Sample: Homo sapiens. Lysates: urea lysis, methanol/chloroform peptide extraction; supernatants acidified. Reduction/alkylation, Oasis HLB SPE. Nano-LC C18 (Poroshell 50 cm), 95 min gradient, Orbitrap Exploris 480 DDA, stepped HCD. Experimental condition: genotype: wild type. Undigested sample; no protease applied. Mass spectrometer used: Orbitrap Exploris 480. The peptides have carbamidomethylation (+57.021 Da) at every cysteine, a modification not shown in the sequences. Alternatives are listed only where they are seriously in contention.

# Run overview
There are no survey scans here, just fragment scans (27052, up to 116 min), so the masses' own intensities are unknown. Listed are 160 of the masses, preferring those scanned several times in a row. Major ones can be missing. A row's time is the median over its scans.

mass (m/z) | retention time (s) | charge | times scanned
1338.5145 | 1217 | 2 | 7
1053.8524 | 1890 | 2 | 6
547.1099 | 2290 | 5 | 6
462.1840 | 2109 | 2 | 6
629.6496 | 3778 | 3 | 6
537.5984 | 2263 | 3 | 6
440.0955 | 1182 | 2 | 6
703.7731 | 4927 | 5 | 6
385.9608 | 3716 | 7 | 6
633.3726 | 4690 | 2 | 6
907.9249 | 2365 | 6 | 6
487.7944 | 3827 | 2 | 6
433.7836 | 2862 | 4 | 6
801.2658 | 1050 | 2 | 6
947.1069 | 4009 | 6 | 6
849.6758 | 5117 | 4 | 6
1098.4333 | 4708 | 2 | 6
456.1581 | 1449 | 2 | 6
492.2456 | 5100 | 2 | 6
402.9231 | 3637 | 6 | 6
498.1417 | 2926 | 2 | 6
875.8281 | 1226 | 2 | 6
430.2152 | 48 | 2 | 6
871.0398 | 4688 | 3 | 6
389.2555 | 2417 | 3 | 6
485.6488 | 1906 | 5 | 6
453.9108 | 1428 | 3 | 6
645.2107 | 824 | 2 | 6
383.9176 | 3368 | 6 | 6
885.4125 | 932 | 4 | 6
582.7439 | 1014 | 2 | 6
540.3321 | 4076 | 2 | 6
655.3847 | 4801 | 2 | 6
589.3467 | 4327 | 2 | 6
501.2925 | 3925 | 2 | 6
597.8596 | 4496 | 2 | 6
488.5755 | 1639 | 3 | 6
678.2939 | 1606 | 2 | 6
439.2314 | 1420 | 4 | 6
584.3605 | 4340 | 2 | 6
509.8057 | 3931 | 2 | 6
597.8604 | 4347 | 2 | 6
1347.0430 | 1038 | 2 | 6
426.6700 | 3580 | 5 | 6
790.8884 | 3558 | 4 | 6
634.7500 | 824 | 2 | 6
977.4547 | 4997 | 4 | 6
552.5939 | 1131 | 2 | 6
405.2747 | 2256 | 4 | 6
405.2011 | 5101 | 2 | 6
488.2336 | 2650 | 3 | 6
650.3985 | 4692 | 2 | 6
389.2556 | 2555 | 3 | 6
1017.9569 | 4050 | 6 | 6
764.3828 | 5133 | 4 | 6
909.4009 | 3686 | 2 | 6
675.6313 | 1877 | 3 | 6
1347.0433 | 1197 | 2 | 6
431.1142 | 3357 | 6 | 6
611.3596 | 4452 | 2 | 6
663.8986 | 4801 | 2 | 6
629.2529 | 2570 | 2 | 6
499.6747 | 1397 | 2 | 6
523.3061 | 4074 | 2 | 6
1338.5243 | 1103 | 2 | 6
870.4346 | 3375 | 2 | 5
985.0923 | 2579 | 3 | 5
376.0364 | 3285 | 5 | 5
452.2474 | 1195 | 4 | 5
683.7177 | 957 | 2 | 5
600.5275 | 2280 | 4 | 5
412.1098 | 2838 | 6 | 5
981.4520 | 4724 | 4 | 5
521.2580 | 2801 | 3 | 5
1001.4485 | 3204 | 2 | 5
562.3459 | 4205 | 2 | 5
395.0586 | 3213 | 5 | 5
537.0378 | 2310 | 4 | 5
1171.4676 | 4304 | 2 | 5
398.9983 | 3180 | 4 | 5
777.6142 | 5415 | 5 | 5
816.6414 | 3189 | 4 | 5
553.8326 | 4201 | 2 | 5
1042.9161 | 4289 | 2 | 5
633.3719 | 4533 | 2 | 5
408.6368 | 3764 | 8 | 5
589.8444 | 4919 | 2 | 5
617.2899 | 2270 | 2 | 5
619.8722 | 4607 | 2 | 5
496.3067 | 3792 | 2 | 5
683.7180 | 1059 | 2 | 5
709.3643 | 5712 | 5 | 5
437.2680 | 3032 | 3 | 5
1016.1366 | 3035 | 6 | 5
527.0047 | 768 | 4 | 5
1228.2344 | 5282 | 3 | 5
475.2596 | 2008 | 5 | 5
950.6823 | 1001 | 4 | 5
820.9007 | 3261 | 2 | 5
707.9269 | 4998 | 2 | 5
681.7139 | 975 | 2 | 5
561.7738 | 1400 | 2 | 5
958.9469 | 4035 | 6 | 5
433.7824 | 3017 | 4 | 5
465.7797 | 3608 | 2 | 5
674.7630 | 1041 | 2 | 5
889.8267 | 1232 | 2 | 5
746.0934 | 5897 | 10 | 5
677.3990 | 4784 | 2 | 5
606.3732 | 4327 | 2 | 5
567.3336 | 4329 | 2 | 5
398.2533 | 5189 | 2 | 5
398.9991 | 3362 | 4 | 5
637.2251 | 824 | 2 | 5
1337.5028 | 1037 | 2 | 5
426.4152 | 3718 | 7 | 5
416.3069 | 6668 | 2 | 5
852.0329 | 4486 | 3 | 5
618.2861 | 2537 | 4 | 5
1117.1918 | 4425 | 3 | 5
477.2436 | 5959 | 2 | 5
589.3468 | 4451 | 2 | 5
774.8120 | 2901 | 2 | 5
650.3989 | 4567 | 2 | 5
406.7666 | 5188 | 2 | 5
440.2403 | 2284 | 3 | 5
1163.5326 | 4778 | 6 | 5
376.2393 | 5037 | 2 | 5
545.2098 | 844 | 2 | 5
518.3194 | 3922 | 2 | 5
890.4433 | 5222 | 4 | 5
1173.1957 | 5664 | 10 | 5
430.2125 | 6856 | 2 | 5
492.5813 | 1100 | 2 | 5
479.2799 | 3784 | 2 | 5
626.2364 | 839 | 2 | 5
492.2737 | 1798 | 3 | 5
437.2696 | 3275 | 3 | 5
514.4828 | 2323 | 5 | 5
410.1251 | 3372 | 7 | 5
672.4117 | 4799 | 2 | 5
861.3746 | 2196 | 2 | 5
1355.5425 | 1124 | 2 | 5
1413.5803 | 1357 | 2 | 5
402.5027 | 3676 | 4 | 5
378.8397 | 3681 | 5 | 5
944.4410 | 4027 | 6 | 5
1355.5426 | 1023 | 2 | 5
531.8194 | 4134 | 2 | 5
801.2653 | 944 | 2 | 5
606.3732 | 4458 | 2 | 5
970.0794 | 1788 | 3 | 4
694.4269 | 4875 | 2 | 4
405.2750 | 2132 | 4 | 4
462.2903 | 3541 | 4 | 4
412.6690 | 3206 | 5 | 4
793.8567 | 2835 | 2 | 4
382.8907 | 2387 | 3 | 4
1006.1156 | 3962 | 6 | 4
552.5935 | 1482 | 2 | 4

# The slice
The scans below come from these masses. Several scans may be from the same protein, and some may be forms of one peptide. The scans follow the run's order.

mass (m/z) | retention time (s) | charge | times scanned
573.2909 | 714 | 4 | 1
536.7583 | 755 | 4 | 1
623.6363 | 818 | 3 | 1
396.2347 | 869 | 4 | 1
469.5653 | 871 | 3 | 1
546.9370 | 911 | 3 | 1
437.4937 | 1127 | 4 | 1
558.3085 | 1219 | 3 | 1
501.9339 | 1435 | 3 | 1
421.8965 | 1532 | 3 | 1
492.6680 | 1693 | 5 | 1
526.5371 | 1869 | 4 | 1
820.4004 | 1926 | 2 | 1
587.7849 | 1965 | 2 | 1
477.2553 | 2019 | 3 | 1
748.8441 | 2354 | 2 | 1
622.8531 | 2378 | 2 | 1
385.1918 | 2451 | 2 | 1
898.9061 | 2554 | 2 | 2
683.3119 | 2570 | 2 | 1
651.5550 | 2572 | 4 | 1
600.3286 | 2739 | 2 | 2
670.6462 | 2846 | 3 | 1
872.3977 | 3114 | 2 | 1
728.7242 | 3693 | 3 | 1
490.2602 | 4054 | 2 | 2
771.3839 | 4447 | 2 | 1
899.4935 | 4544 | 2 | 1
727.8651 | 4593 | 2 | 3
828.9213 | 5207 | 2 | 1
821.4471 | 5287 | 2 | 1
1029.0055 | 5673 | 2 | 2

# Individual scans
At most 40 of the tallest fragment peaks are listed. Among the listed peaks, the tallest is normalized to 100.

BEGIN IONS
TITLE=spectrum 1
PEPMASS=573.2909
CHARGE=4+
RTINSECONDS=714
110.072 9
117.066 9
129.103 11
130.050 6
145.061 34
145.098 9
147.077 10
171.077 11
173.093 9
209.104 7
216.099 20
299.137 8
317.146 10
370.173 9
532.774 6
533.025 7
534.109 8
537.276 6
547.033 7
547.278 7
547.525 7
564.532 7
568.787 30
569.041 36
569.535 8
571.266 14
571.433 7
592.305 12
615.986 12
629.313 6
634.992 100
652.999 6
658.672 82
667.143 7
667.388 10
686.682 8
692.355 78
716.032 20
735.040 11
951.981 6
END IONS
Assigned peaks: 147.077 is y_1, 592.305 is y_17(3+), 615.986 is y_18(3+), 951.981 is y_19(2+), 634.992 is y_19(3+), 658.672 is y_20(3+), 692.355 is y_21(3+), 716.032 is y_22(3+), 537.276 is y_22(4+), 735.040 is y_23(3+), 145.061 is b_2, 216.099 is b_3, 317.146 is b_4, 130.050 is y_1-17, 299.137 is b_4-18, 370.173 is b_5-18, 117.066 is a_2, 568.787 is prec-18(4+), 145.098 is internal AT-28, 173.093 is internal AT, 569.041 is prec-18(4+)+i
Assignment: SGATAGAAGGRGKGAYQDRDKPAQ
Certainty: 90%
Protein: T-complex protein 1 subunit delta (CCT4, P50991)

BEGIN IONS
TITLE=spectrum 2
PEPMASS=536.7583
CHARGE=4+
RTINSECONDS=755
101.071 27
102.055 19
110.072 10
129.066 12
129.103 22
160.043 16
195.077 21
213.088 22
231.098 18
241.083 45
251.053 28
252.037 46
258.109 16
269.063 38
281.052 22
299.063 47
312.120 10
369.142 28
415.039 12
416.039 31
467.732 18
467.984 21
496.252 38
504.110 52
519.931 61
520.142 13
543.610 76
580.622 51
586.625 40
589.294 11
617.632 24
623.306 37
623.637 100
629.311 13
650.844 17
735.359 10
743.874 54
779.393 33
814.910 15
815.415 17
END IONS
Assigned peaks: 589.294 is y_5, 650.844 is y_11(2+), 743.874 is y_13(2+), 496.252 is y_13(3+), 779.393 is y_14(2+), 519.931 is y_14(3+), 814.910 is y_15(2+), 543.610 is y_15(3+), 586.625 is y_16(3+), 629.311 is y_17(3+), 735.359 is y_13-17(2+), 241.083 is b_2-18, 369.142 is b_3-18, 102.055 is a_1, 231.098 is a_2, 129.066 is internal AG, 258.109 is internal EQ, 101.071 is immonium Q, 815.415 is y_15(2+)+i
Assignment: EEQEAAGEGRNQQKLRGED
Certainty: 90%
Protein: Golgi membrane protein 1 (GOLM1, Q8NBJ4)

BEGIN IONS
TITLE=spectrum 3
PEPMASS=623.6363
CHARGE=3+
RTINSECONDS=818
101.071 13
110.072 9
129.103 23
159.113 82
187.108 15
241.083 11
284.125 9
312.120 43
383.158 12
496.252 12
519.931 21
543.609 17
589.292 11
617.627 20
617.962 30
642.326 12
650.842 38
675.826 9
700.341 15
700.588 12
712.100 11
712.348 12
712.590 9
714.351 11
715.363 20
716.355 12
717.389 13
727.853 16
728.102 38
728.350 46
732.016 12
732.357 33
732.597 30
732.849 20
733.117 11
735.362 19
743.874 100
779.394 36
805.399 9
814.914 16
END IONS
Compared with scan 2, the neutral mass is about 275.12 Da lighter. The peaks in common include that scan's y_5, y_11(2+), y_13(2+), y_14(2+), y_14(3+), y_15(2+) and y_15(3+).
Assigned peaks: 589.292 is y_5, 717.389 is y_6, 650.842 is y_11(2+), 715.363 is y_12(2+), 743.874 is y_13(2+), 779.394 is y_14(2+), 519.931 is y_14(3+), 814.914 is y_15(2+), 543.609 is y_15(3+), 241.083 is b_2, 312.120 is b_3, 383.158 is b_4, 642.326 is y_11-17(2+), 735.362 is y_13-17(2+), 284.125 is a_3, 617.627 is prec-18(3+), 617.962 is prec-17(3+), 101.071 is immonium Q
Assignment: (pyro)-QEAAGEGRNQQKLRGED
Certainty: 90%
Protein: Golgi membrane protein 1 (GOLM1, Q8NBJ4)

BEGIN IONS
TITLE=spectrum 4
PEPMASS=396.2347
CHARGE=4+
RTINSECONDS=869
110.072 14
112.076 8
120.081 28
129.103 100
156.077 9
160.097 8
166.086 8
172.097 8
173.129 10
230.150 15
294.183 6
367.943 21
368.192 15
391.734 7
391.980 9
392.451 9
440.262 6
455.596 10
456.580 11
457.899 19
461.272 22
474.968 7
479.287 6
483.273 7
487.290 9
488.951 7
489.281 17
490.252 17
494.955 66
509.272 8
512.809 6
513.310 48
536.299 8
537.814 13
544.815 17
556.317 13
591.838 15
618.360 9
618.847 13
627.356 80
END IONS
Assigned peaks: 166.086 is y_1, 294.183 is y_2, 556.317 is y_9(2+), 591.838 is y_10(2+), 627.356 is y_11(2+), 461.272 is y_12(3+), 494.955 is y_13(3+), 618.847 is y_11-17(2+), 173.129 is a_2, 391.734 is prec-18(4+), 391.980 is prec-17(4+), 230.150 is internal TK, 120.081 is immonium F
Assignment: VTKAAGTKKQFQKF
Certainty: 99%
Protein: Small ribosomal subunit protein uS17 (RPS11, P62280)

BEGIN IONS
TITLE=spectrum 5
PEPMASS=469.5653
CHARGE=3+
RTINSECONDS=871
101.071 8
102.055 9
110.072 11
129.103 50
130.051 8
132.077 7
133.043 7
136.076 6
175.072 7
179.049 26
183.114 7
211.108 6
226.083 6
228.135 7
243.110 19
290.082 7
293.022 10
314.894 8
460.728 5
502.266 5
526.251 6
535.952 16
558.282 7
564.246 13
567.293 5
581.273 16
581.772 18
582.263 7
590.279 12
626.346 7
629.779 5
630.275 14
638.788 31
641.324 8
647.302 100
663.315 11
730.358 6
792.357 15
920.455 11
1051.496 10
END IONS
Assigned peaks: 179.049 is y_1, 564.246 is y_4, 663.315 is y_5, 792.357 is y_6, 920.455 is y_7, 460.728 is y_7(2+), 1051.496 is y_8, 526.251 is y_8(2+), 590.279 is y_9(2+), 647.302 is y_10(2+), 228.135 is b_2, 290.082 is y_2-17, 581.273 is y_9-18(2+), 581.772 is y_9-17(2+), 638.788 is y_10-17(2+), 211.108 is b_2-17, 243.110 is internal NQ, 101.071 is immonium Q, 102.055 is immonium E, 133.043 is immonium C(cam)
Assignment: INQMKEVKEQC
Certainty: 99%
Protein: Golgi membrane protein 1 (GOLM1, Q8NBJ4)

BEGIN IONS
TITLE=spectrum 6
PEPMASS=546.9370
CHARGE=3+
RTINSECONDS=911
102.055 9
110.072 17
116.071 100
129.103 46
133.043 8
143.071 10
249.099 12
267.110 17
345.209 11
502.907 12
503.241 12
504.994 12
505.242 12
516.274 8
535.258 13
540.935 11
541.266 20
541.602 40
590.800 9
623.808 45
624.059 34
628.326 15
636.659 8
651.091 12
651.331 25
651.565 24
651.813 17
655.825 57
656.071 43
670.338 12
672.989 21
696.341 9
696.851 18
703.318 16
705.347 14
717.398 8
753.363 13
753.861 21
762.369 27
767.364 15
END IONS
Assigned peaks: 116.071 is y_1, 267.110 is b_2, 705.347 is b_11(2+), 762.369 is b_12(2+), 249.099 is b_2-18, 503.241 is b_8-17(2+), 696.341 is b_11-18(2+), 753.363 is b_12-18(2+), 753.861 is b_12-17(2+), 102.055 is a_1, 540.935 is prec-18(3+), 541.266 is prec-17(3+), 110.072 is immonium H, 133.043 is immonium C(cam)
Assignment: EHQQKELEKVCNP
Certainty: 90%
Protein: Heat shock cognate 71 kDa protein (HSPA8, P11142)

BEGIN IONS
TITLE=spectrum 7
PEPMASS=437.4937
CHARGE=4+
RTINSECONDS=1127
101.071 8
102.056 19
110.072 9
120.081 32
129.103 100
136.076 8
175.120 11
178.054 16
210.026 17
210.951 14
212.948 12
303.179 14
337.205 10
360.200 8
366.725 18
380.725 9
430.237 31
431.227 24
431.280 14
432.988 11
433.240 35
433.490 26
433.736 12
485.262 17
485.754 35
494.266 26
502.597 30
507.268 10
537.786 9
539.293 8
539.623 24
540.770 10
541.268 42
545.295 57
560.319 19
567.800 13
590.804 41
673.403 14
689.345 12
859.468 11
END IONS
Assigned peaks: 175.120 is y_1, 303.179 is y_2, 431.280 is y_3, 560.319 is y_4, 673.403 is y_5, 337.205 is y_5(2+), 859.468 is y_7, 430.237 is y_7(2+), 494.266 is y_8(2+), 567.800 is y_9(2+), 689.345 is y_11(2+), 502.597 is y_12(3+), 545.295 is y_13(3+), 380.725 is b_6(2+), 537.786 is b_9(2+), 485.262 is y_8-18(2+), 485.754 is y_8-17(2+), 432.988 is prec-18(4+), 433.240 is prec-17(4+), 101.071 is immonium Q, 102.056 is immonium E, 120.081 is immonium F, 433.490 is prec-17(4+)+i
Assignment: LKKNEFQGELEKQR
Certainty: 99%
Protein: Golgi membrane protein 1 (GOLM1, Q8NBJ4)

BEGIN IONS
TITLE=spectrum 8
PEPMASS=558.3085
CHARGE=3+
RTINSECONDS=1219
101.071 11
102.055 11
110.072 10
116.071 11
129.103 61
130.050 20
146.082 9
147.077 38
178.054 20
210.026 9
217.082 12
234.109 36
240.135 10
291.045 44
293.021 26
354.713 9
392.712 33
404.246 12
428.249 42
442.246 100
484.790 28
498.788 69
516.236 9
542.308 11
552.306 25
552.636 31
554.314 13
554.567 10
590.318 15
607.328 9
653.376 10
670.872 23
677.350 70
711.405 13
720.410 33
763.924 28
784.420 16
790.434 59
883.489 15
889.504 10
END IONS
Assigned peaks: 147.077 is y_1, 234.109 is y_2, 590.318 is y_5, 677.350 is y_6, 790.434 is y_7, 889.504 is y_8, 653.376 is b_5, 784.420 is b_6, 392.712 is b_6(2+), 883.489 is b_7, 442.246 is b_7(2+), 498.788 is b_8(2+), 542.308 is b_9(2+), 670.872 is b_11(2+), 720.410 is b_12(2+), 763.924 is b_13(2+), 130.050 is y_1-17, 217.082 is y_2-17, 711.405 is b_12-18(2+), 552.306 is prec-18(3+), 552.636 is prec-17(3+), 101.071 is immonium Q, 102.055 is immonium E
Assignment: (pyro)-QRKKEMVLSEKVSQ
Certainty: 99%
Protein: Dolichyl-diphosphooligosaccharide--protein glycosyltransferase subunit MAGT1 (MAGT1, Q9H0U3)

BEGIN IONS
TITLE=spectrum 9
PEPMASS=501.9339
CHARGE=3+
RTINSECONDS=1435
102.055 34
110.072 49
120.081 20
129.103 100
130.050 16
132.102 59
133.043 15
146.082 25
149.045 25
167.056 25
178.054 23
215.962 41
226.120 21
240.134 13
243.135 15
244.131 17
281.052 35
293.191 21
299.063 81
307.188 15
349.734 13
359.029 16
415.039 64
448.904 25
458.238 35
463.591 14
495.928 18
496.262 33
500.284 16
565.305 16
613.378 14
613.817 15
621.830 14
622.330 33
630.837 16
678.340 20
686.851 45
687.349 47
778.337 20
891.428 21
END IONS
Assigned peaks: 132.102 is y_1, 778.337 is y_6, 891.428 is y_7, 630.837 is y_10(2+), 463.591 is y_11(3+), 244.131 is b_2, 500.284 is b_4, 307.188 is b_5(2+), 565.305 is b_9(2+), 622.330 is b_10(2+), 686.851 is b_11(2+), 243.135 is y_2-18, 621.830 is y_10-18(2+), 226.120 is b_2-18, 613.817 is b_10-17(2+), 678.340 is b_11-17(2+), 495.928 is prec-18(3+), 496.262 is prec-17(3+), 102.055 is immonium E, 133.043 is immonium C(cam), 687.349 is b_11(2+)+i
Assignment: DKQKILDKCNEI
Certainty: 99%
Protein: Heat shock cognate 71 kDa protein (HSPA8, P11142)

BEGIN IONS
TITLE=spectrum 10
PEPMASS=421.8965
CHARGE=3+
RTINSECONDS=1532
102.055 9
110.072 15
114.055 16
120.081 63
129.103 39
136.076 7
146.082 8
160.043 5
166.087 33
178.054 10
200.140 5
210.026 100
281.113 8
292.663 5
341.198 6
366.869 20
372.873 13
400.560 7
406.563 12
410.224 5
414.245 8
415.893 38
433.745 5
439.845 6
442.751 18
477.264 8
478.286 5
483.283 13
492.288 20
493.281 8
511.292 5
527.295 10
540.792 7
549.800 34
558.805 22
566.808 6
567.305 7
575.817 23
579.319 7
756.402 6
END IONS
Assigned peaks: 166.087 is y_1, 281.113 is y_2, 579.319 is y_5, 511.292 is y_9(2+), 341.198 is y_9(3+), 575.817 is y_10(2+), 114.055 is b_1, 527.295 is b_4, 292.663 is b_5(2+), 756.402 is b_7, 442.751 is b_8(2+), 492.288 is b_9(2+), 549.800 is b_10(2+), 566.808 is y_10-18(2+), 567.305 is y_10-17(2+), 433.745 is b_8-18(2+), 483.283 is b_9-18(2+), 540.792 is b_10-18(2+), 415.893 is prec-18(3+), 200.140 is internal AK, 414.245 is internal ERK, 102.055 is immonium E, 120.081 is immonium F
Assignment: (ac)-AERKGTAKVDF
Certainty: 99%
Protein: Leucine--tRNA ligase, cytoplasmic (LARS1, Q9P2J5)

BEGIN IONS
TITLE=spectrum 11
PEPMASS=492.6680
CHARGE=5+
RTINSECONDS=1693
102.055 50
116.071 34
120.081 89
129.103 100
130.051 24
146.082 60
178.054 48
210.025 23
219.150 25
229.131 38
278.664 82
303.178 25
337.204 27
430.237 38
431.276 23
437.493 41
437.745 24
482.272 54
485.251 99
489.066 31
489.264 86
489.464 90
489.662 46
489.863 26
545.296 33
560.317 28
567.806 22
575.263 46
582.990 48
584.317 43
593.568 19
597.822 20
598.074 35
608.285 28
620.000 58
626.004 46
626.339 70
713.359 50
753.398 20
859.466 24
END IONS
Compared with scan 7, this peptide measures about 712.36 Da heavier. Recurring here: that scan's y_2, y_3, y_4, y_5(2+), y_7, y_7(2+), y_9(2+) and y_13(3+).
Assigned peaks: 303.178 is y_2, 431.276 is y_3, 560.317 is y_4, 337.204 is y_5(2+), 859.466 is y_7, 430.237 is y_7(2+), 567.806 is y_9(2+), 753.398 is y_12(2+), 545.296 is y_13(3+), 582.990 is y_14(3+), 626.004 is y_15(3+), 485.251 is b_5, 584.317 is b_6, 713.359 is b_7, 489.066 is prec-18(5+), 489.264 is prec-17(5+), 102.055 is immonium E, 120.081 is immonium F, 489.464 is prec-17(5+)+i, 489.662 is prec-17(5+)+2i, 489.863 is prec-17(5+)+3i, 626.339 is y_15(3+)+i
Assignment: AERGAVELKKNEFQGELEKQR
Certainty: 99%
Protein: Golgi membrane protein 1 (GOLM1, Q8NBJ4)

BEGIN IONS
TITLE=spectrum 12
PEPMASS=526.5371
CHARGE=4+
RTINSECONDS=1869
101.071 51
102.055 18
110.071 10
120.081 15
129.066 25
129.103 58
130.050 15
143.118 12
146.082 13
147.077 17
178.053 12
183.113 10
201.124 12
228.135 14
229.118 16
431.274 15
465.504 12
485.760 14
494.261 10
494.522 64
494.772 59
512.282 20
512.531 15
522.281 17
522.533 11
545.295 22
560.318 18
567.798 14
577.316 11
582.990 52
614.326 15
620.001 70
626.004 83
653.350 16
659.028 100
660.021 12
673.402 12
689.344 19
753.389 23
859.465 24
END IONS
Against scan 7, this peptide measures about 356.17 Da heavier. The peaks in common include scan 7's y_3, y_4, y_5, y_7, y_8(2+), y_9(2+), y_11(2+) and y_13(3+).
Assigned peaks: 431.274 is y_3, 560.318 is y_4, 673.402 is y_5, 859.465 is y_7, 494.261 is y_8(2+), 567.798 is y_9(2+), 689.344 is y_11(2+), 753.389 is y_12(2+), 545.295 is y_13(3+), 582.990 is y_14(3+), 626.004 is y_15(3+), 659.028 is y_16(3+), 494.522 is y_16(4+), 512.282 is y_17(4+), 129.066 is b_2, 228.135 is b_3, 614.326 is b_11-17(2+), 101.071 is a_2, 522.281 is prec-17(4+), 201.124 is internal VE-28, 229.118 is internal VE, 102.055 is immonium E, 120.081 is immonium F, 494.772 is y_16(4+)+i, 512.531 is y_17(4+)+i, 522.533 is prec-17(4+)+i
Assignment: GAVELKKNEFQGELEKQR
Certainty: 99%
Protein: Golgi membrane protein 1 (GOLM1, Q8NBJ4)

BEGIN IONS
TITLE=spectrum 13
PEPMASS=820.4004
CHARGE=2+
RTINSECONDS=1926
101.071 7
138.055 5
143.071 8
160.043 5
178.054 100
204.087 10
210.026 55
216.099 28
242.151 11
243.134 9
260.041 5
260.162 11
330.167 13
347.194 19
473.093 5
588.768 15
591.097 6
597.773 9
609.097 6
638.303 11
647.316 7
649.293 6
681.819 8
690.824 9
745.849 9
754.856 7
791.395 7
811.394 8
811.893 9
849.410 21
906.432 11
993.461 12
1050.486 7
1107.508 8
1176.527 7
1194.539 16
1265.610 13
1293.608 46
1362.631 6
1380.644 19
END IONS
Assigned peaks: 260.162 is y_2, 347.194 is y_3, 791.395 is y_9, 649.293 is b_7, 849.410 is b_9, 906.432 is b_10, 993.461 is b_11, 1050.486 is b_12, 1107.508 is b_13, 1194.539 is b_14, 597.773 is b_14(2+), 1293.608 is b_15, 1380.644 is b_16, 690.824 is b_16(2+), 754.856 is b_17(2+), 242.151 is y_2-18, 243.134 is y_2-17, 330.167 is y_3-17, 1176.527 is b_14-18, 588.768 is b_14-18(2+), 638.303 is b_15-18(2+), 1362.631 is b_16-18, 681.819 is b_16-18(2+), 745.849 is b_17-18(2+), 1265.610 is a_15, 811.394 is prec-18(2+), 811.893 is prec-17(2+), 216.099 is internal SQ, 101.071 is immonium Q
Assignment: SGSSSSRSLGSGGSVSQL
Certainty: 99%
Protein: Olfactomedin-4 (OLFM4, Q6UX06)

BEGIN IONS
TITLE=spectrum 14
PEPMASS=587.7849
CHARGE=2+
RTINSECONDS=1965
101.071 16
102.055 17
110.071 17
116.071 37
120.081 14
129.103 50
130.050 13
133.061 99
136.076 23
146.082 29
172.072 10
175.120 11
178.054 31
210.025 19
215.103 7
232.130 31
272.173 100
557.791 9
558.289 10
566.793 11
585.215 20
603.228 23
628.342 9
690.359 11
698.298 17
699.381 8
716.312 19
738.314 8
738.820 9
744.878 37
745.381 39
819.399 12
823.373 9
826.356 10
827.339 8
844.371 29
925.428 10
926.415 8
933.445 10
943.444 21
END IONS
Assigned peaks: 133.061 is y_1, 232.130 is y_2, 603.228 is b_5, 716.312 is b_6, 844.371 is b_7, 943.444 is b_8, 215.103 is y_2-17, 585.215 is b_5-18, 698.298 is b_6-18, 826.356 is b_7-18, 827.339 is b_7-17, 925.428 is b_8-18, 926.415 is b_8-17, 102.055 is a_1, 101.071 is immonium Q
Assignment: EETNEIQVVN
Certainty: 99%
Protein: Golgi membrane protein 1 (GOLM1, Q8NBJ4)

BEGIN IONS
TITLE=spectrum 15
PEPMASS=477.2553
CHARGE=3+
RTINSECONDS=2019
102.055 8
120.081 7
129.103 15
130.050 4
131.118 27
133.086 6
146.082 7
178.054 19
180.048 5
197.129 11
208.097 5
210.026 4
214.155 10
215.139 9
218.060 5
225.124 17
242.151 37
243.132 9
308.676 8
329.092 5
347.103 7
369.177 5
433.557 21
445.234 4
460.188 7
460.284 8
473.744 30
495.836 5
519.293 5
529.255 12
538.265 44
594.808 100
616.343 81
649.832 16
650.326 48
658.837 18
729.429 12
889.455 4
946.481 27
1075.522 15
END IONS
Assigned peaks: 519.293 is y_4, 616.343 is y_5, 308.676 is y_5(2+), 729.429 is y_6, 889.455 is y_7, 445.234 is y_7(2+), 946.481 is y_8, 473.744 is y_8(2+), 1075.522 is y_9, 538.265 is y_9(2+), 594.808 is y_10(2+), 658.837 is y_11(2+), 242.151 is b_2, 529.255 is y_9-18(2+), 649.832 is y_11-18(2+), 650.326 is y_11-17(2+), 225.124 is b_2-17, 214.155 is a_2, 218.060 is internal GC, 329.092 is internal EGC-18, 347.103 is internal EGC, 460.188 is internal IEGC, 102.055 is immonium E
Assignment: IQIEGCIPKERS
Certainty: 99%
Protein: Protein FAM3B (FAM3B, P58499)

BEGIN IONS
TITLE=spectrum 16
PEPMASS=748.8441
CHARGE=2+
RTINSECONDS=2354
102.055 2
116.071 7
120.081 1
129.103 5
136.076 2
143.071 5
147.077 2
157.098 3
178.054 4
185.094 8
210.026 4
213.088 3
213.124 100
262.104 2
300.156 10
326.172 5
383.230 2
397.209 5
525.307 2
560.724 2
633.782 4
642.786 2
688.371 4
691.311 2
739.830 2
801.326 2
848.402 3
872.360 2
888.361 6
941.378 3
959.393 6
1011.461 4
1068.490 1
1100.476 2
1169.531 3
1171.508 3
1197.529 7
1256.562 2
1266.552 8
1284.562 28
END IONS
Assigned peaks: 116.071 is y_1, 213.124 is y_2, 300.156 is y_3, 1100.476 is y_9, 1171.508 is y_10, 213.088 is b_2, 326.172 is b_3, 397.209 is b_4, 525.307 is b_5, 688.371 is b_6, 848.402 is b_7, 1011.461 is b_8, 1068.490 is b_9, 1197.529 is b_10, 1284.562 is b_11, 642.786 is b_11(2+), 691.311 is b_12(2+), 1266.552 is b_11-18, 633.782 is b_11-18(2+), 185.094 is a_2, 1169.531 is a_10, 1256.562 is a_11, 102.055 is immonium E, 136.076 is immonium Y
Assignment: DPIAKYCYGESPP
Certainty: 99%
Protein: SREBP regulating gene protein (SPRING1, Q9H741)

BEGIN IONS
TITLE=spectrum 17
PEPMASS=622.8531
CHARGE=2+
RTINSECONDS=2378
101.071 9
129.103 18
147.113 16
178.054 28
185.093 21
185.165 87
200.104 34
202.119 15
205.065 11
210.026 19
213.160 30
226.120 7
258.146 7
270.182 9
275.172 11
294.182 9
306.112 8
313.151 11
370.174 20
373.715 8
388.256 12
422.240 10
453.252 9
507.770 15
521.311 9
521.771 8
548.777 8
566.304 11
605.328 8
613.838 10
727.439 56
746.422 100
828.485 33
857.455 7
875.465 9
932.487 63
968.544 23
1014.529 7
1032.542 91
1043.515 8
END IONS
Assigned peaks: 147.113 is y_1, 275.172 is y_2, 388.256 is y_3, 727.439 is y_6, 828.485 is y_7, 1032.542 is y_9, 566.304 is y_10(2+), 213.160 is b_2, 270.182 is b_3, 129.103 is y_1-18, 258.146 is y_2-17, 968.544 is y_9-64, 1014.529 is y_9-18, 507.770 is y_9-18(2+), 185.165 is a_2, 205.065 is internal GM(ox), 306.112 is internal GM(ox)T, 101.071 is immonium Q
Assignment: LVGM(ox)TPEIIQK
Certainty: 99%
Protein: Pre-mRNA-processing factor 19 (PRPF19, Q9UMS4)

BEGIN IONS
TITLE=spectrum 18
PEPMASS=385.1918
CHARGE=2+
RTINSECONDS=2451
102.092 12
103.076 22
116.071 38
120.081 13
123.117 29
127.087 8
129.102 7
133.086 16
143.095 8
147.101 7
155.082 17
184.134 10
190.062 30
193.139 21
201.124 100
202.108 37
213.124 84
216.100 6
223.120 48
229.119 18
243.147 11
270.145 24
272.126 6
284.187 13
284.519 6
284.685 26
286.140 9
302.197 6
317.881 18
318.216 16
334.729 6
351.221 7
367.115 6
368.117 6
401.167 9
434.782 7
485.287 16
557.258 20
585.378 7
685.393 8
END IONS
Assigned peaks: 116.071 is y_1, 213.124 is y_2, 270.145 is y_3, 229.119 is b_2, 286.140 is b_3, 401.167 is b_4, 557.258 is b_6, 201.124 is a_2, 272.126 is internal GDV
Assignment: DLGDVGPP
Certainty: 99%
Protein: Olfactomedin-4 (OLFM4, Q6UX06)

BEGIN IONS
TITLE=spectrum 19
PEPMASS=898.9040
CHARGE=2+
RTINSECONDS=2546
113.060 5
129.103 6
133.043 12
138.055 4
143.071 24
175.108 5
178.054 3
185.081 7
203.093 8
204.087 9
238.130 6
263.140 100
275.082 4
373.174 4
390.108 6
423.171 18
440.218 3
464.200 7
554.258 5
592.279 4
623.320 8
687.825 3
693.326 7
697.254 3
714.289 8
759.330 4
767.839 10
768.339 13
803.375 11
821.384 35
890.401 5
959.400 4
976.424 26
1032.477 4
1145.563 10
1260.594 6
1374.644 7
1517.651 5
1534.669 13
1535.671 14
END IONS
Assigned peaks: 263.140 is y_2, 423.171 is y_3, 976.424 is y_8, 592.279 is b_5, 693.326 is b_6, 821.384 is b_7, 1032.477 is b_9, 1145.563 is b_10, 1260.594 is b_11, 1374.644 is b_12, 687.825 is b_12(2+), 1534.669 is b_13, 767.839 is b_13(2+), 959.400 is y_8-17, 803.375 is b_7-18, 1517.651 is b_13-17, 759.330 is b_13-17(2+), 175.108 is a_2, 275.082 is internal NC, 390.108 is internal DNC, 440.218 is internal PNLD, 554.258 is internal PNLDN, 714.289 is internal PNLDNC, 133.043 is immonium C(cam), 768.339 is b_13(2+)+i, 1535.671 is b_13+i
Assignment: TTCTKTQPNLDNCPF
Certainty: 99%
Protein: Cystatin-C (CST3, P01034)

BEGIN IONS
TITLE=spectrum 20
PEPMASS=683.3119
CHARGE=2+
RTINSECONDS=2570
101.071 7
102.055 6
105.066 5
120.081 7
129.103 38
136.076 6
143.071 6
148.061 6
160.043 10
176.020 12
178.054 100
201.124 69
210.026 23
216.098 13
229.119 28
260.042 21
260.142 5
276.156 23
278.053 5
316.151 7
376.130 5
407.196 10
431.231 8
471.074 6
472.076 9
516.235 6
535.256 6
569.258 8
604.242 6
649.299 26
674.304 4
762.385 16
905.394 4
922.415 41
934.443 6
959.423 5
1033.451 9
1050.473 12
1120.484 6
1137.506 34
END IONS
Assigned peaks: 148.061 is y_1, 276.156 is y_2, 407.196 is y_3, 535.256 is y_4, 649.299 is y_5, 762.385 is y_6, 922.415 is y_7, 1050.473 is y_8, 1137.506 is y_9, 569.258 is y_9(2+), 229.119 is b_2, 316.151 is b_3, 604.242 is b_5, 959.423 is b_8, 905.394 is y_7-17, 1033.451 is y_8-17, 1120.484 is y_9-17, 201.124 is a_2, 674.304 is prec-18(2+), 216.098 is internal SQ, 260.142 is internal MK, 376.130 is internal SQC, 101.071 is immonium Q, 102.055 is immonium E
Assignment: DLSQCINQMKE
Certainty: 99%
Protein: Golgi membrane protein 1 (GOLM1, Q8NBJ4)

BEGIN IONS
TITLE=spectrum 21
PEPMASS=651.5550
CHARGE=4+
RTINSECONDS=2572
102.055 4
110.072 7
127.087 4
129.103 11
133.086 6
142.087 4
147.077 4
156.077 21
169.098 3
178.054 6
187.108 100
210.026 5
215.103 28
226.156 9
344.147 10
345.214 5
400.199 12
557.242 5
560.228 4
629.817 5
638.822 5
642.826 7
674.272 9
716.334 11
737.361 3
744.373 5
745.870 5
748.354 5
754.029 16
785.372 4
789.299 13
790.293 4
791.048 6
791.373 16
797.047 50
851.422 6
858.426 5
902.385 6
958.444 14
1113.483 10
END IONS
Assigned peaks: 156.077 is y_1, 400.199 is y_3, 560.228 is y_4, 674.272 is y_5, 789.299 is y_6, 902.385 is y_7, 1113.483 is y_9, 557.242 is y_9(2+), 716.334 is y_18(3+), 754.029 is y_19(3+), 797.047 is y_20(3+), 215.103 is b_2, 344.147 is b_3, 745.870 is b_13(2+), 851.422 is b_15(2+), 737.361 is b_13-17(2+), 187.108 is a_2, 102.055 is immonium E, 110.072 is immonium H
Assignment: DVELGRTTCTKTQPNLDNCPFH
Certainty: 90%
Protein: Cystatin-C (CST3, P01034)

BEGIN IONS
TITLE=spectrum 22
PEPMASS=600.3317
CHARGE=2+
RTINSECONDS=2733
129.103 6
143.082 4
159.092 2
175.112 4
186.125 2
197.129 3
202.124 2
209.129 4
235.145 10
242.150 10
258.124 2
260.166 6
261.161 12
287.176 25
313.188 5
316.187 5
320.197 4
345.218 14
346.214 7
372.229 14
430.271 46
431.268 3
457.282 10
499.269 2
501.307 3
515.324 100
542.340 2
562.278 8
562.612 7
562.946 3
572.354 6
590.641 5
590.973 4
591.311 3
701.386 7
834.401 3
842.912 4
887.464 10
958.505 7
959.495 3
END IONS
Assigned peaks: 316.187 is y_3, 501.307 is y_5, 701.386 is y_7, 887.464 is y_8, 958.505 is y_9, 143.082 is b_2, 242.150 is b_3, 313.188 is b_4, 499.269 is b_5, 159.092 is immonium W
Assignment: AAVAWEAGKPLS
Certainty: 90%
Protein: Alcohol dehydrogenase class-3 (ADH5, P11766)

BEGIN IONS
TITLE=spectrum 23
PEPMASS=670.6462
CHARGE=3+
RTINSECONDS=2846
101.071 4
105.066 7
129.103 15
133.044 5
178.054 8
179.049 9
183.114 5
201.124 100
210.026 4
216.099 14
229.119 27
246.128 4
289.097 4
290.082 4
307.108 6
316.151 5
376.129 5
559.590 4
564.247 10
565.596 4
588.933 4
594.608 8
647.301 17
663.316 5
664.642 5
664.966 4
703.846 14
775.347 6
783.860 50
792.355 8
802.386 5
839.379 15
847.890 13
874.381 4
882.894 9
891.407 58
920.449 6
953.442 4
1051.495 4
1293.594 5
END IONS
Relative to scan 5, the neutral mass is about 603.24 Da heavier. Shared peaks include scan 5's y_1, y_4, y_5, y_6, y_7, y_8 and y_10(2+).
Assigned peaks: 179.049 is y_1, 307.108 is y_2, 564.247 is y_4, 663.316 is y_5, 792.355 is y_6, 920.449 is y_7, 1051.495 is y_8, 1293.594 is y_10, 647.301 is y_10(2+), 703.846 is y_11(2+), 783.860 is y_12(2+), 847.890 is y_13(2+), 565.596 is y_13(3+), 891.407 is y_14(2+), 594.608 is y_14(3+), 229.119 is b_2, 316.151 is b_3, 289.097 is y_2-18, 290.082 is y_2-17, 775.347 is y_12-17(2+), 839.379 is y_13-17(2+), 882.894 is y_14-17(2+), 201.124 is a_2, 664.642 is prec-18(3+), 664.966 is prec-17(3+), 216.099 is internal SQ, 376.129 is internal SQC, 101.071 is immonium Q, 133.044 is immonium C(cam)
Assignment: DLSQCINQMKEVKEQC
Certainty: 99%
Protein: Golgi membrane protein 1 (GOLM1, Q8NBJ4)

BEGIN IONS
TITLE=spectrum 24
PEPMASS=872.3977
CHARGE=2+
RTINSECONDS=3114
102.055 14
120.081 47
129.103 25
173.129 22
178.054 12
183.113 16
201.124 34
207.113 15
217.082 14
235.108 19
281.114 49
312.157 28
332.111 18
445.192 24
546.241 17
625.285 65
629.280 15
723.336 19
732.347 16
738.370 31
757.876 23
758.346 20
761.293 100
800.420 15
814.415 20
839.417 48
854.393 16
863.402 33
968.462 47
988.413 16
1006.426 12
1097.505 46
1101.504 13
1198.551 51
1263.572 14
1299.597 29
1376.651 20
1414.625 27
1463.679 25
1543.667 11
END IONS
Assigned peaks: 281.114 is y_2, 625.285 is y_5, 738.370 is y_6, 839.417 is y_7, 968.462 is y_8, 1097.505 is y_9, 1198.551 is y_10, 1299.597 is y_11, 1414.625 is y_12, 1543.667 is y_13, 201.124 is b_2, 445.192 is b_4, 546.241 is b_5, 1006.426 is b_9, 1376.651 is b_12, 1463.679 is b_13, 732.347 is b_13(2+), 183.113 is b_2-18, 312.157 is b_3-18, 629.280 is b_6-18, 988.413 is b_9-18, 1101.504 is b_10-18, 723.336 is b_13-18(2+), 173.129 is a_2, 207.113 is internal SF-28, 217.082 is internal SE, 235.108 is internal SF, 332.111 is internal SED, 102.055 is immonium E, 120.081 is immonium F
Assignment: LSEDTTEETLKESFD
Certainty: 99%
Protein: Nucleolin (NCL, P19338)

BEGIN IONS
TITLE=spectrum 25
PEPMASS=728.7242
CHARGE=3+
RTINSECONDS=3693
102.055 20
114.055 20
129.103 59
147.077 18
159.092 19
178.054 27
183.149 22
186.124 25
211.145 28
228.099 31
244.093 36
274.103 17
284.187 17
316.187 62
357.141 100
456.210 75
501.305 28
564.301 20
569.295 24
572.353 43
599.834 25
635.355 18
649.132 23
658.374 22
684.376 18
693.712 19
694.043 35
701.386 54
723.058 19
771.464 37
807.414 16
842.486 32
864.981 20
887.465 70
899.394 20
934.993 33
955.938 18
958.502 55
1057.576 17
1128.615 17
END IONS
Relative to scan 22, the neutral mass is about 984.50 Da heavier. Shared peaks include that scan's y_3, y_5, y_7, y_8 and y_9.
Assigned peaks: 316.187 is y_3, 501.305 is y_5, 701.386 is y_7, 887.465 is y_8, 958.502 is y_9, 1057.576 is y_10, 1128.615 is y_11, 864.981 is y_16(2+), 114.055 is b_1, 228.099 is b_2, 357.141 is b_3, 456.210 is b_4, 569.295 is b_5, 564.301 is b_10(2+), 934.993 is b_17(2+), 183.149 is internal PL-28, 186.124 is internal GK, 211.145 is internal PL, 244.093 is internal NE, 102.055 is immonium E, 159.092 is immonium W
Assignment: (ac)-ANEVIKCKAAVAWEAGKPLS
Certainty: 99%
Protein: Alcohol dehydrogenase class-3 (ADH5, P11766)

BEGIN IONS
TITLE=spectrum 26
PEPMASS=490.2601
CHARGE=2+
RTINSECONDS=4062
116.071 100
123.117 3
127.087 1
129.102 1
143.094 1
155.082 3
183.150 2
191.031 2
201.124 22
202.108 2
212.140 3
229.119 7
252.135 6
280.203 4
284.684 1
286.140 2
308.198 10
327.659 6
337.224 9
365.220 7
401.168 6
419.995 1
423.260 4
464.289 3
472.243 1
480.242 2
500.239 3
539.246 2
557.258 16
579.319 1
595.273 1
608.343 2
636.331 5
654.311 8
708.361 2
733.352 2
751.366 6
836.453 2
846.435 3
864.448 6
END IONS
Compared with scan 18, the neutral mass is about 210.14 Da heavier. The peaks in common include that scan's b_2, b_3, b_4, b_6 and y_1. Moved by the same mass: that scan's y_2 to 423.260 (y_4 here).
Assigned peaks: 116.071 is y_1, 423.260 is y_4, 229.119 is b_2, 286.140 is b_3, 401.168 is b_4, 500.239 is b_5, 557.258 is b_6, 654.311 is b_7, 751.366 is b_8, 864.448 is b_9, 308.198 is y_3-18, 539.246 is b_6-18, 733.352 is b_8-18, 846.435 is b_9-18, 201.124 is a_2, 472.243 is a_5, 836.453 is a_9, 127.087 is internal GP-28, 155.082 is internal GP, 252.135 is internal GPP, 365.220 is internal GPPI
Assignment: DLGDVGPPIP
Certainty: 99%
Protein: Olfactomedin-4 (OLFM4, Q6UX06)

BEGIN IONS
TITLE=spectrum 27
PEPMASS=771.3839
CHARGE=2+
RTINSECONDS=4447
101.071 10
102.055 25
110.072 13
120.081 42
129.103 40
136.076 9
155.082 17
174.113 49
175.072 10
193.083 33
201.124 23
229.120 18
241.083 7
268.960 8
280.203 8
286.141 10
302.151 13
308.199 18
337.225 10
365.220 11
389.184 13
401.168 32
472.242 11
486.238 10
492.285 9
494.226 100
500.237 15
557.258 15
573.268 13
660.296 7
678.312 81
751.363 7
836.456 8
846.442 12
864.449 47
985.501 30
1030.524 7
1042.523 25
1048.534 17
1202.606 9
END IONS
Against scan 26, the neutral mass is about 562.25 Da heavier. Recurring here: scan 26's b_2, b_3, b_4, b_5, b_6, b_8 and b_9. Shifted by that mass: scan 26's y_1 to 678.312 (y_7 here), y_4 to 985.501 (y_10 here).
Assigned peaks: 193.083 is y_2, 494.226 is y_5, 678.312 is y_7, 985.501 is y_10, 1042.523 is y_11, 229.120 is b_2, 286.141 is b_3, 401.168 is b_4, 500.237 is b_5, 557.258 is b_6, 751.363 is b_8, 864.449 is b_9, 1048.534 is b_11, 1202.606 is b_13, 175.072 is y_2-18, 660.296 is y_7-18, 846.442 is b_9-18, 1030.524 is b_11-18, 201.124 is a_2, 472.242 is a_5, 836.456 is a_9, 155.082 is internal GP, 302.151 is internal PGF, 308.199 is internal PPI, 365.220 is internal GPPI, 389.184 is internal SPGF, 486.238 is internal PSPGF, 492.285 is internal PPIPS, 573.268 is internal PSPGFS, 120.081 is immonium F
Assignment: DLGDVGPPIPSPGFSS
Certainty: 99%
Protein: Olfactomedin-4 (OLFM4, Q6UX06)

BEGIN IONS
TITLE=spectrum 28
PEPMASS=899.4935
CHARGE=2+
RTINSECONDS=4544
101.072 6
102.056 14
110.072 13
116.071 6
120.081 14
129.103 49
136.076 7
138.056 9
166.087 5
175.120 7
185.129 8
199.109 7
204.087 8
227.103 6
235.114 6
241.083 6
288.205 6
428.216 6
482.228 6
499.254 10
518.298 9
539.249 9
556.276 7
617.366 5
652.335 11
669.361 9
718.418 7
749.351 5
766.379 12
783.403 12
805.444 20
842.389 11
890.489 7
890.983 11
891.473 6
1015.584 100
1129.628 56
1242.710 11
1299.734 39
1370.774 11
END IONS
Assigned peaks: 175.120 is y_1, 288.205 is y_2, 518.298 is y_4, 617.366 is y_5, 718.418 is y_6, 805.444 is y_7, 1015.584 is y_9, 1129.628 is y_10, 1242.710 is y_11, 1299.734 is y_12, 1370.774 is y_13, 185.129 is b_2, 428.216 is b_4, 499.254 is b_5, 556.276 is b_6, 669.361 is b_7, 783.403 is b_8, 482.228 is b_5-17, 539.249 is b_6-17, 652.335 is b_7-17, 766.379 is b_8-17, 890.489 is prec-18(2+), 890.983 is prec-17(2+), 102.056 is immonium E
Assignment: LAENAGLNPISTVTELR
Certainty: 99%
Protein: T-complex protein 1 subunit delta (CCT4, P50991)

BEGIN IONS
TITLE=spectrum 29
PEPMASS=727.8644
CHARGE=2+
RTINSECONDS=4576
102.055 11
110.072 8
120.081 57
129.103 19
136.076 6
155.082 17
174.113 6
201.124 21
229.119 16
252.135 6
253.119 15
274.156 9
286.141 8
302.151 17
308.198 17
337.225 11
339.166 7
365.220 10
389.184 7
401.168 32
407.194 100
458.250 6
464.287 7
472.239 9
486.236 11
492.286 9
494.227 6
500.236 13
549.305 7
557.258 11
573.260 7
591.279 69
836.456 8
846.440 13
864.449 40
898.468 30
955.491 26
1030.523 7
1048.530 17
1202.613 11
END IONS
Against scan 27, this peptide measures about 87.04 Da lighter. Recurring here: scan 27's b_2, b_3, b_4, b_5, b_6, b_9, b_11 and b_13. Moved by the same mass: that scan's y_5 to 407.194 (y_4 here), y_7 to 591.279 (y_6 here), y_10 to 898.468 (y_9 here), y_11 to 955.491 (y_10 here).
Assigned peaks: 253.119 is y_2, 407.194 is y_4, 494.227 is y_5, 591.279 is y_6, 898.468 is y_9, 955.491 is y_10, 229.119 is b_2, 286.141 is b_3, 401.168 is b_4, 500.236 is b_5, 557.258 is b_6, 864.449 is b_9, 1048.530 is b_11, 1202.613 is b_13, 389.184 is y_4-18, 846.440 is b_9-18, 1030.523 is b_11-18, 201.124 is a_2, 472.239 is a_5, 836.456 is a_9, 155.082 is internal GP, 252.135 is internal GPP, 302.151 is internal PGF, 308.198 is internal PPI, 339.166 is internal PSPG, 365.220 is internal GPPI, 486.236 is internal PSPGF, 492.286 is internal PPIPS, 549.305 is internal PIPSPG, 120.081 is immonium F
Assignment: DLGDVGPPIPSPGFS
Certainty: 99%
Protein: Olfactomedin-4 (OLFM4, Q6UX06)

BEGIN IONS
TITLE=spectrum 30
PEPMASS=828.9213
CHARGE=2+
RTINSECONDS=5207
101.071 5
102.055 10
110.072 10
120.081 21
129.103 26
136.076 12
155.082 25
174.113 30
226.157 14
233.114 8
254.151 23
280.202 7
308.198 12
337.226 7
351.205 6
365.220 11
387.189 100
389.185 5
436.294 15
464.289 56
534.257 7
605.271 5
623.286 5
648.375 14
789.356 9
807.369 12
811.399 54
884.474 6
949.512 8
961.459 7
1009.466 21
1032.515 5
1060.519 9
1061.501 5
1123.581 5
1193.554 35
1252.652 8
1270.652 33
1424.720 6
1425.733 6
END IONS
Assigned peaks: 233.114 is y_2, 387.189 is y_4, 534.257 is y_5, 1009.466 is y_10, 1193.554 is y_12, 254.151 is b_3, 351.205 is b_4, 464.289 is b_5, 648.375 is b_7, 949.512 is b_10, 1123.581 is b_12, 1270.652 is b_13, 1424.720 is b_15, 129.103 is a_2, 226.157 is a_3, 436.294 is a_5, 155.082 is internal GP, 308.198 is internal PPI, 365.220 is internal GPPI, 389.185 is internal SPGF, 623.286 is internal PGFSSF, 120.081 is immonium F, 1425.733 is b_15+i
Assignment: VGPPIPSPGFSSFPGVD
Certainty: 99%
Protein: Olfactomedin-4 (OLFM4, Q6UX06)

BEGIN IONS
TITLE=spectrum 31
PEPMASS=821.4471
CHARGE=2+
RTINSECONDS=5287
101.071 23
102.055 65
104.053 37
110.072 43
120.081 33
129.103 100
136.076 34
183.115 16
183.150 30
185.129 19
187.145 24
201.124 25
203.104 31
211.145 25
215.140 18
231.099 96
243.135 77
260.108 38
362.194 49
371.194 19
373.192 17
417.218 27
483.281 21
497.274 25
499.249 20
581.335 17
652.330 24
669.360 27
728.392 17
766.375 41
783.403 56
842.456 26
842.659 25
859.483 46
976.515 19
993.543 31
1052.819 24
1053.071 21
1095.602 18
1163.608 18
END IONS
Relative to scan 28, the neutral mass is about 156.09 Da lighter. The peaks in common include that scan's b_2, b_5, b_7 and b_8. Moved by the same mass: scan 28's y_9 to 859.483 (y_8 here).
Assigned peaks: 362.194 is y_3, 859.483 is y_8, 185.129 is b_2, 499.249 is b_5, 669.360 is b_7, 783.403 is b_8, 993.543 is b_10, 243.135 is y_2-18, 652.330 is b_7-17, 766.375 is b_8-17, 976.515 is b_10-17, 1163.608 is b_12-18, 102.055 is immonium E
Assignment: LAENAGLNPISTVTEL
Certainty: 90%
Protein: T-complex protein 1 subunit delta (CCT4, P50991)

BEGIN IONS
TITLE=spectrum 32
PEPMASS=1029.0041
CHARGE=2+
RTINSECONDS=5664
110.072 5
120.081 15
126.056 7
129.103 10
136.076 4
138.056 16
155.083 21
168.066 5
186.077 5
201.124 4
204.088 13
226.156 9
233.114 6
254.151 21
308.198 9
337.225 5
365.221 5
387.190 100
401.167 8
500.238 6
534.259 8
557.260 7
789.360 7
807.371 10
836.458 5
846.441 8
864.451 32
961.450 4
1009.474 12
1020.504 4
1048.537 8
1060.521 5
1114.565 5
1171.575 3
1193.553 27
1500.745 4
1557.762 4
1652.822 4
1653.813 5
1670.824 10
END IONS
Relative to scan 30, this peptide measures about 400.17 Da heavier. Shared peaks include that scan's y_2, y_4, y_5, y_10 and y_12. Moved by the same mass: scan 30's b_5 to 864.451 (b_9 here), b_7 to 1048.537 (b_11 here), b_13 to 1670.824 (b_17 here).
Assigned peaks: 233.114 is y_2, 387.190 is y_4, 534.259 is y_5, 1009.474 is y_10, 1193.553 is y_12, 1500.745 is y_15, 1557.762 is y_16, 401.167 is b_4, 500.238 is b_5, 557.260 is b_6, 864.451 is b_9, 1048.537 is b_11, 1670.824 is b_17, 846.441 is b_9-18, 201.124 is a_2, 836.458 is a_9, 155.083 is internal GP, 254.151 is internal VGP, 308.198 is internal PPI, 365.221 is internal GPPI, 120.081 is immonium F
Assignment: DLGDVGPPIPSPGFSSFPGVD
Certainty: 90%
Protein: Olfactomedin-4 (OLFM4, Q6UX06)

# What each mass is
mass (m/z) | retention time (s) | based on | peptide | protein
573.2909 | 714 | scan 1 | SGATAGAAGGRGKGAYQDRDKPAQ | CCT4
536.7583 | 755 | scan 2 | EEQEAAGEGRNQQKLRGED | GOLM1
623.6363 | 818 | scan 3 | (pyro)-QEAAGEGRNQQKLRGED | GOLM1
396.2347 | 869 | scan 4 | VTKAAGTKKQFQKF | RPS11
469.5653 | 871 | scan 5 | INQMKEVKEQC | GOLM1
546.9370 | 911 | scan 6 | EHQQKELEKVCNP | HSPA8
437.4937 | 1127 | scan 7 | LKKNEFQGELEKQR | GOLM1
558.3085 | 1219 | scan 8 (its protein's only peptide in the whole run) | (pyro)-QRKKEMVLSEKVSQ | MAGT1 (rests on one peptide)
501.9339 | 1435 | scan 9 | DKQKILDKCNEI | HSPA8
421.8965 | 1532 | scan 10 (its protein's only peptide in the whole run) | (ac)-AERKGTAKVDF | LARS1 (rests on one peptide)
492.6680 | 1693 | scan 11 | AERGAVELKKNEFQGELEKQR | GOLM1
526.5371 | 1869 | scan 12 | GAVELKKNEFQGELEKQR | GOLM1
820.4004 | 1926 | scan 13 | SGSSSSRSLGSGGSVSQL | OLFM4
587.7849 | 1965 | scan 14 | EETNEIQVVN | GOLM1
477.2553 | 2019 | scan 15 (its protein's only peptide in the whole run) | IQIEGCIPKERS | FAM3B (rests on one peptide)
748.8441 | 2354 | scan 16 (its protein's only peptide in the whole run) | DPIAKYCYGESPP | SPRING1 (rests on one peptide)
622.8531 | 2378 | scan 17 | LVGM(ox)TPEIIQK | PRPF19
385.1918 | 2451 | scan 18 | DLGDVGPP | OLFM4
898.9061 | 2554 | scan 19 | TTCTKTQPNLDNCPF | CST3
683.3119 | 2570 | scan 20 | DLSQCINQMKE | GOLM1
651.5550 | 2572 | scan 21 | DVELGRTTCTKTQPNLDNCPFH | CST3
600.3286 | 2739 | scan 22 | AAVAWEAGKPLS | ADH5
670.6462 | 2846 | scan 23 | DLSQCINQMKEVKEQC | GOLM1
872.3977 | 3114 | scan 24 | LSEDTTEETLKESFD | NCL
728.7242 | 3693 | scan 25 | (ac)-ANEVIKCKAAVAWEAGKPLS | ADH5
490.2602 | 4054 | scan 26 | DLGDVGPPIP | OLFM4
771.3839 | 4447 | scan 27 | DLGDVGPPIPSPGFSS | OLFM4
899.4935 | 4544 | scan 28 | LAENAGLNPISTVTELR | CCT4
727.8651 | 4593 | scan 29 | DLGDVGPPIPSPGFS | OLFM4
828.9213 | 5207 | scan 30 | VGPPIPSPGFSSFPGVD | OLFM4
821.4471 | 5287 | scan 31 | LAENAGLNPISTVTEL | CCT4
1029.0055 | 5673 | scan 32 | DLGDVGPPIPSPGFSSFPGVD | OLFM4

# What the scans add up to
- Scans 1, 28 and 31: 3 peptides of T-complex protein 1 subunit delta (CCT4, P50991). These scans cover residues 9-32 and 465-481 of its 539 residues.
- Scans 2, 3, 5, 7, 11, 12, 14, 20 and 23: 9 peptides of Golgi membrane protein 1 (GOLM1, Q8NBJ4). These scans cover residues 58-78, 155-170, 253-262 and 331-349 of its 401 residues.
- Scans 6 and 9: 2 peptides of Heat shock cognate 71 kDa protein (HSPA8, P11142). These scans cover residues 566-577 and 593-605 of its 646 residues.
- Scans 13, 18, 26, 27, 29, 30 and 32: 7 peptides of Olfactomedin-4 (OLFM4, Q6UX06). These scans cover residues 21-41 and 52-69 of its 510 residues.
- Scans 19 and 21: 2 peptides of Cystatin-C (CST3, P01034). These scans cover residues 91-112 of its 146 residues.
- Scans 22 and 25: 2 peptides of Alcohol dehydrogenase class-3 (ADH5, P11766). These scans cover residues 2-21 of its 374 residues.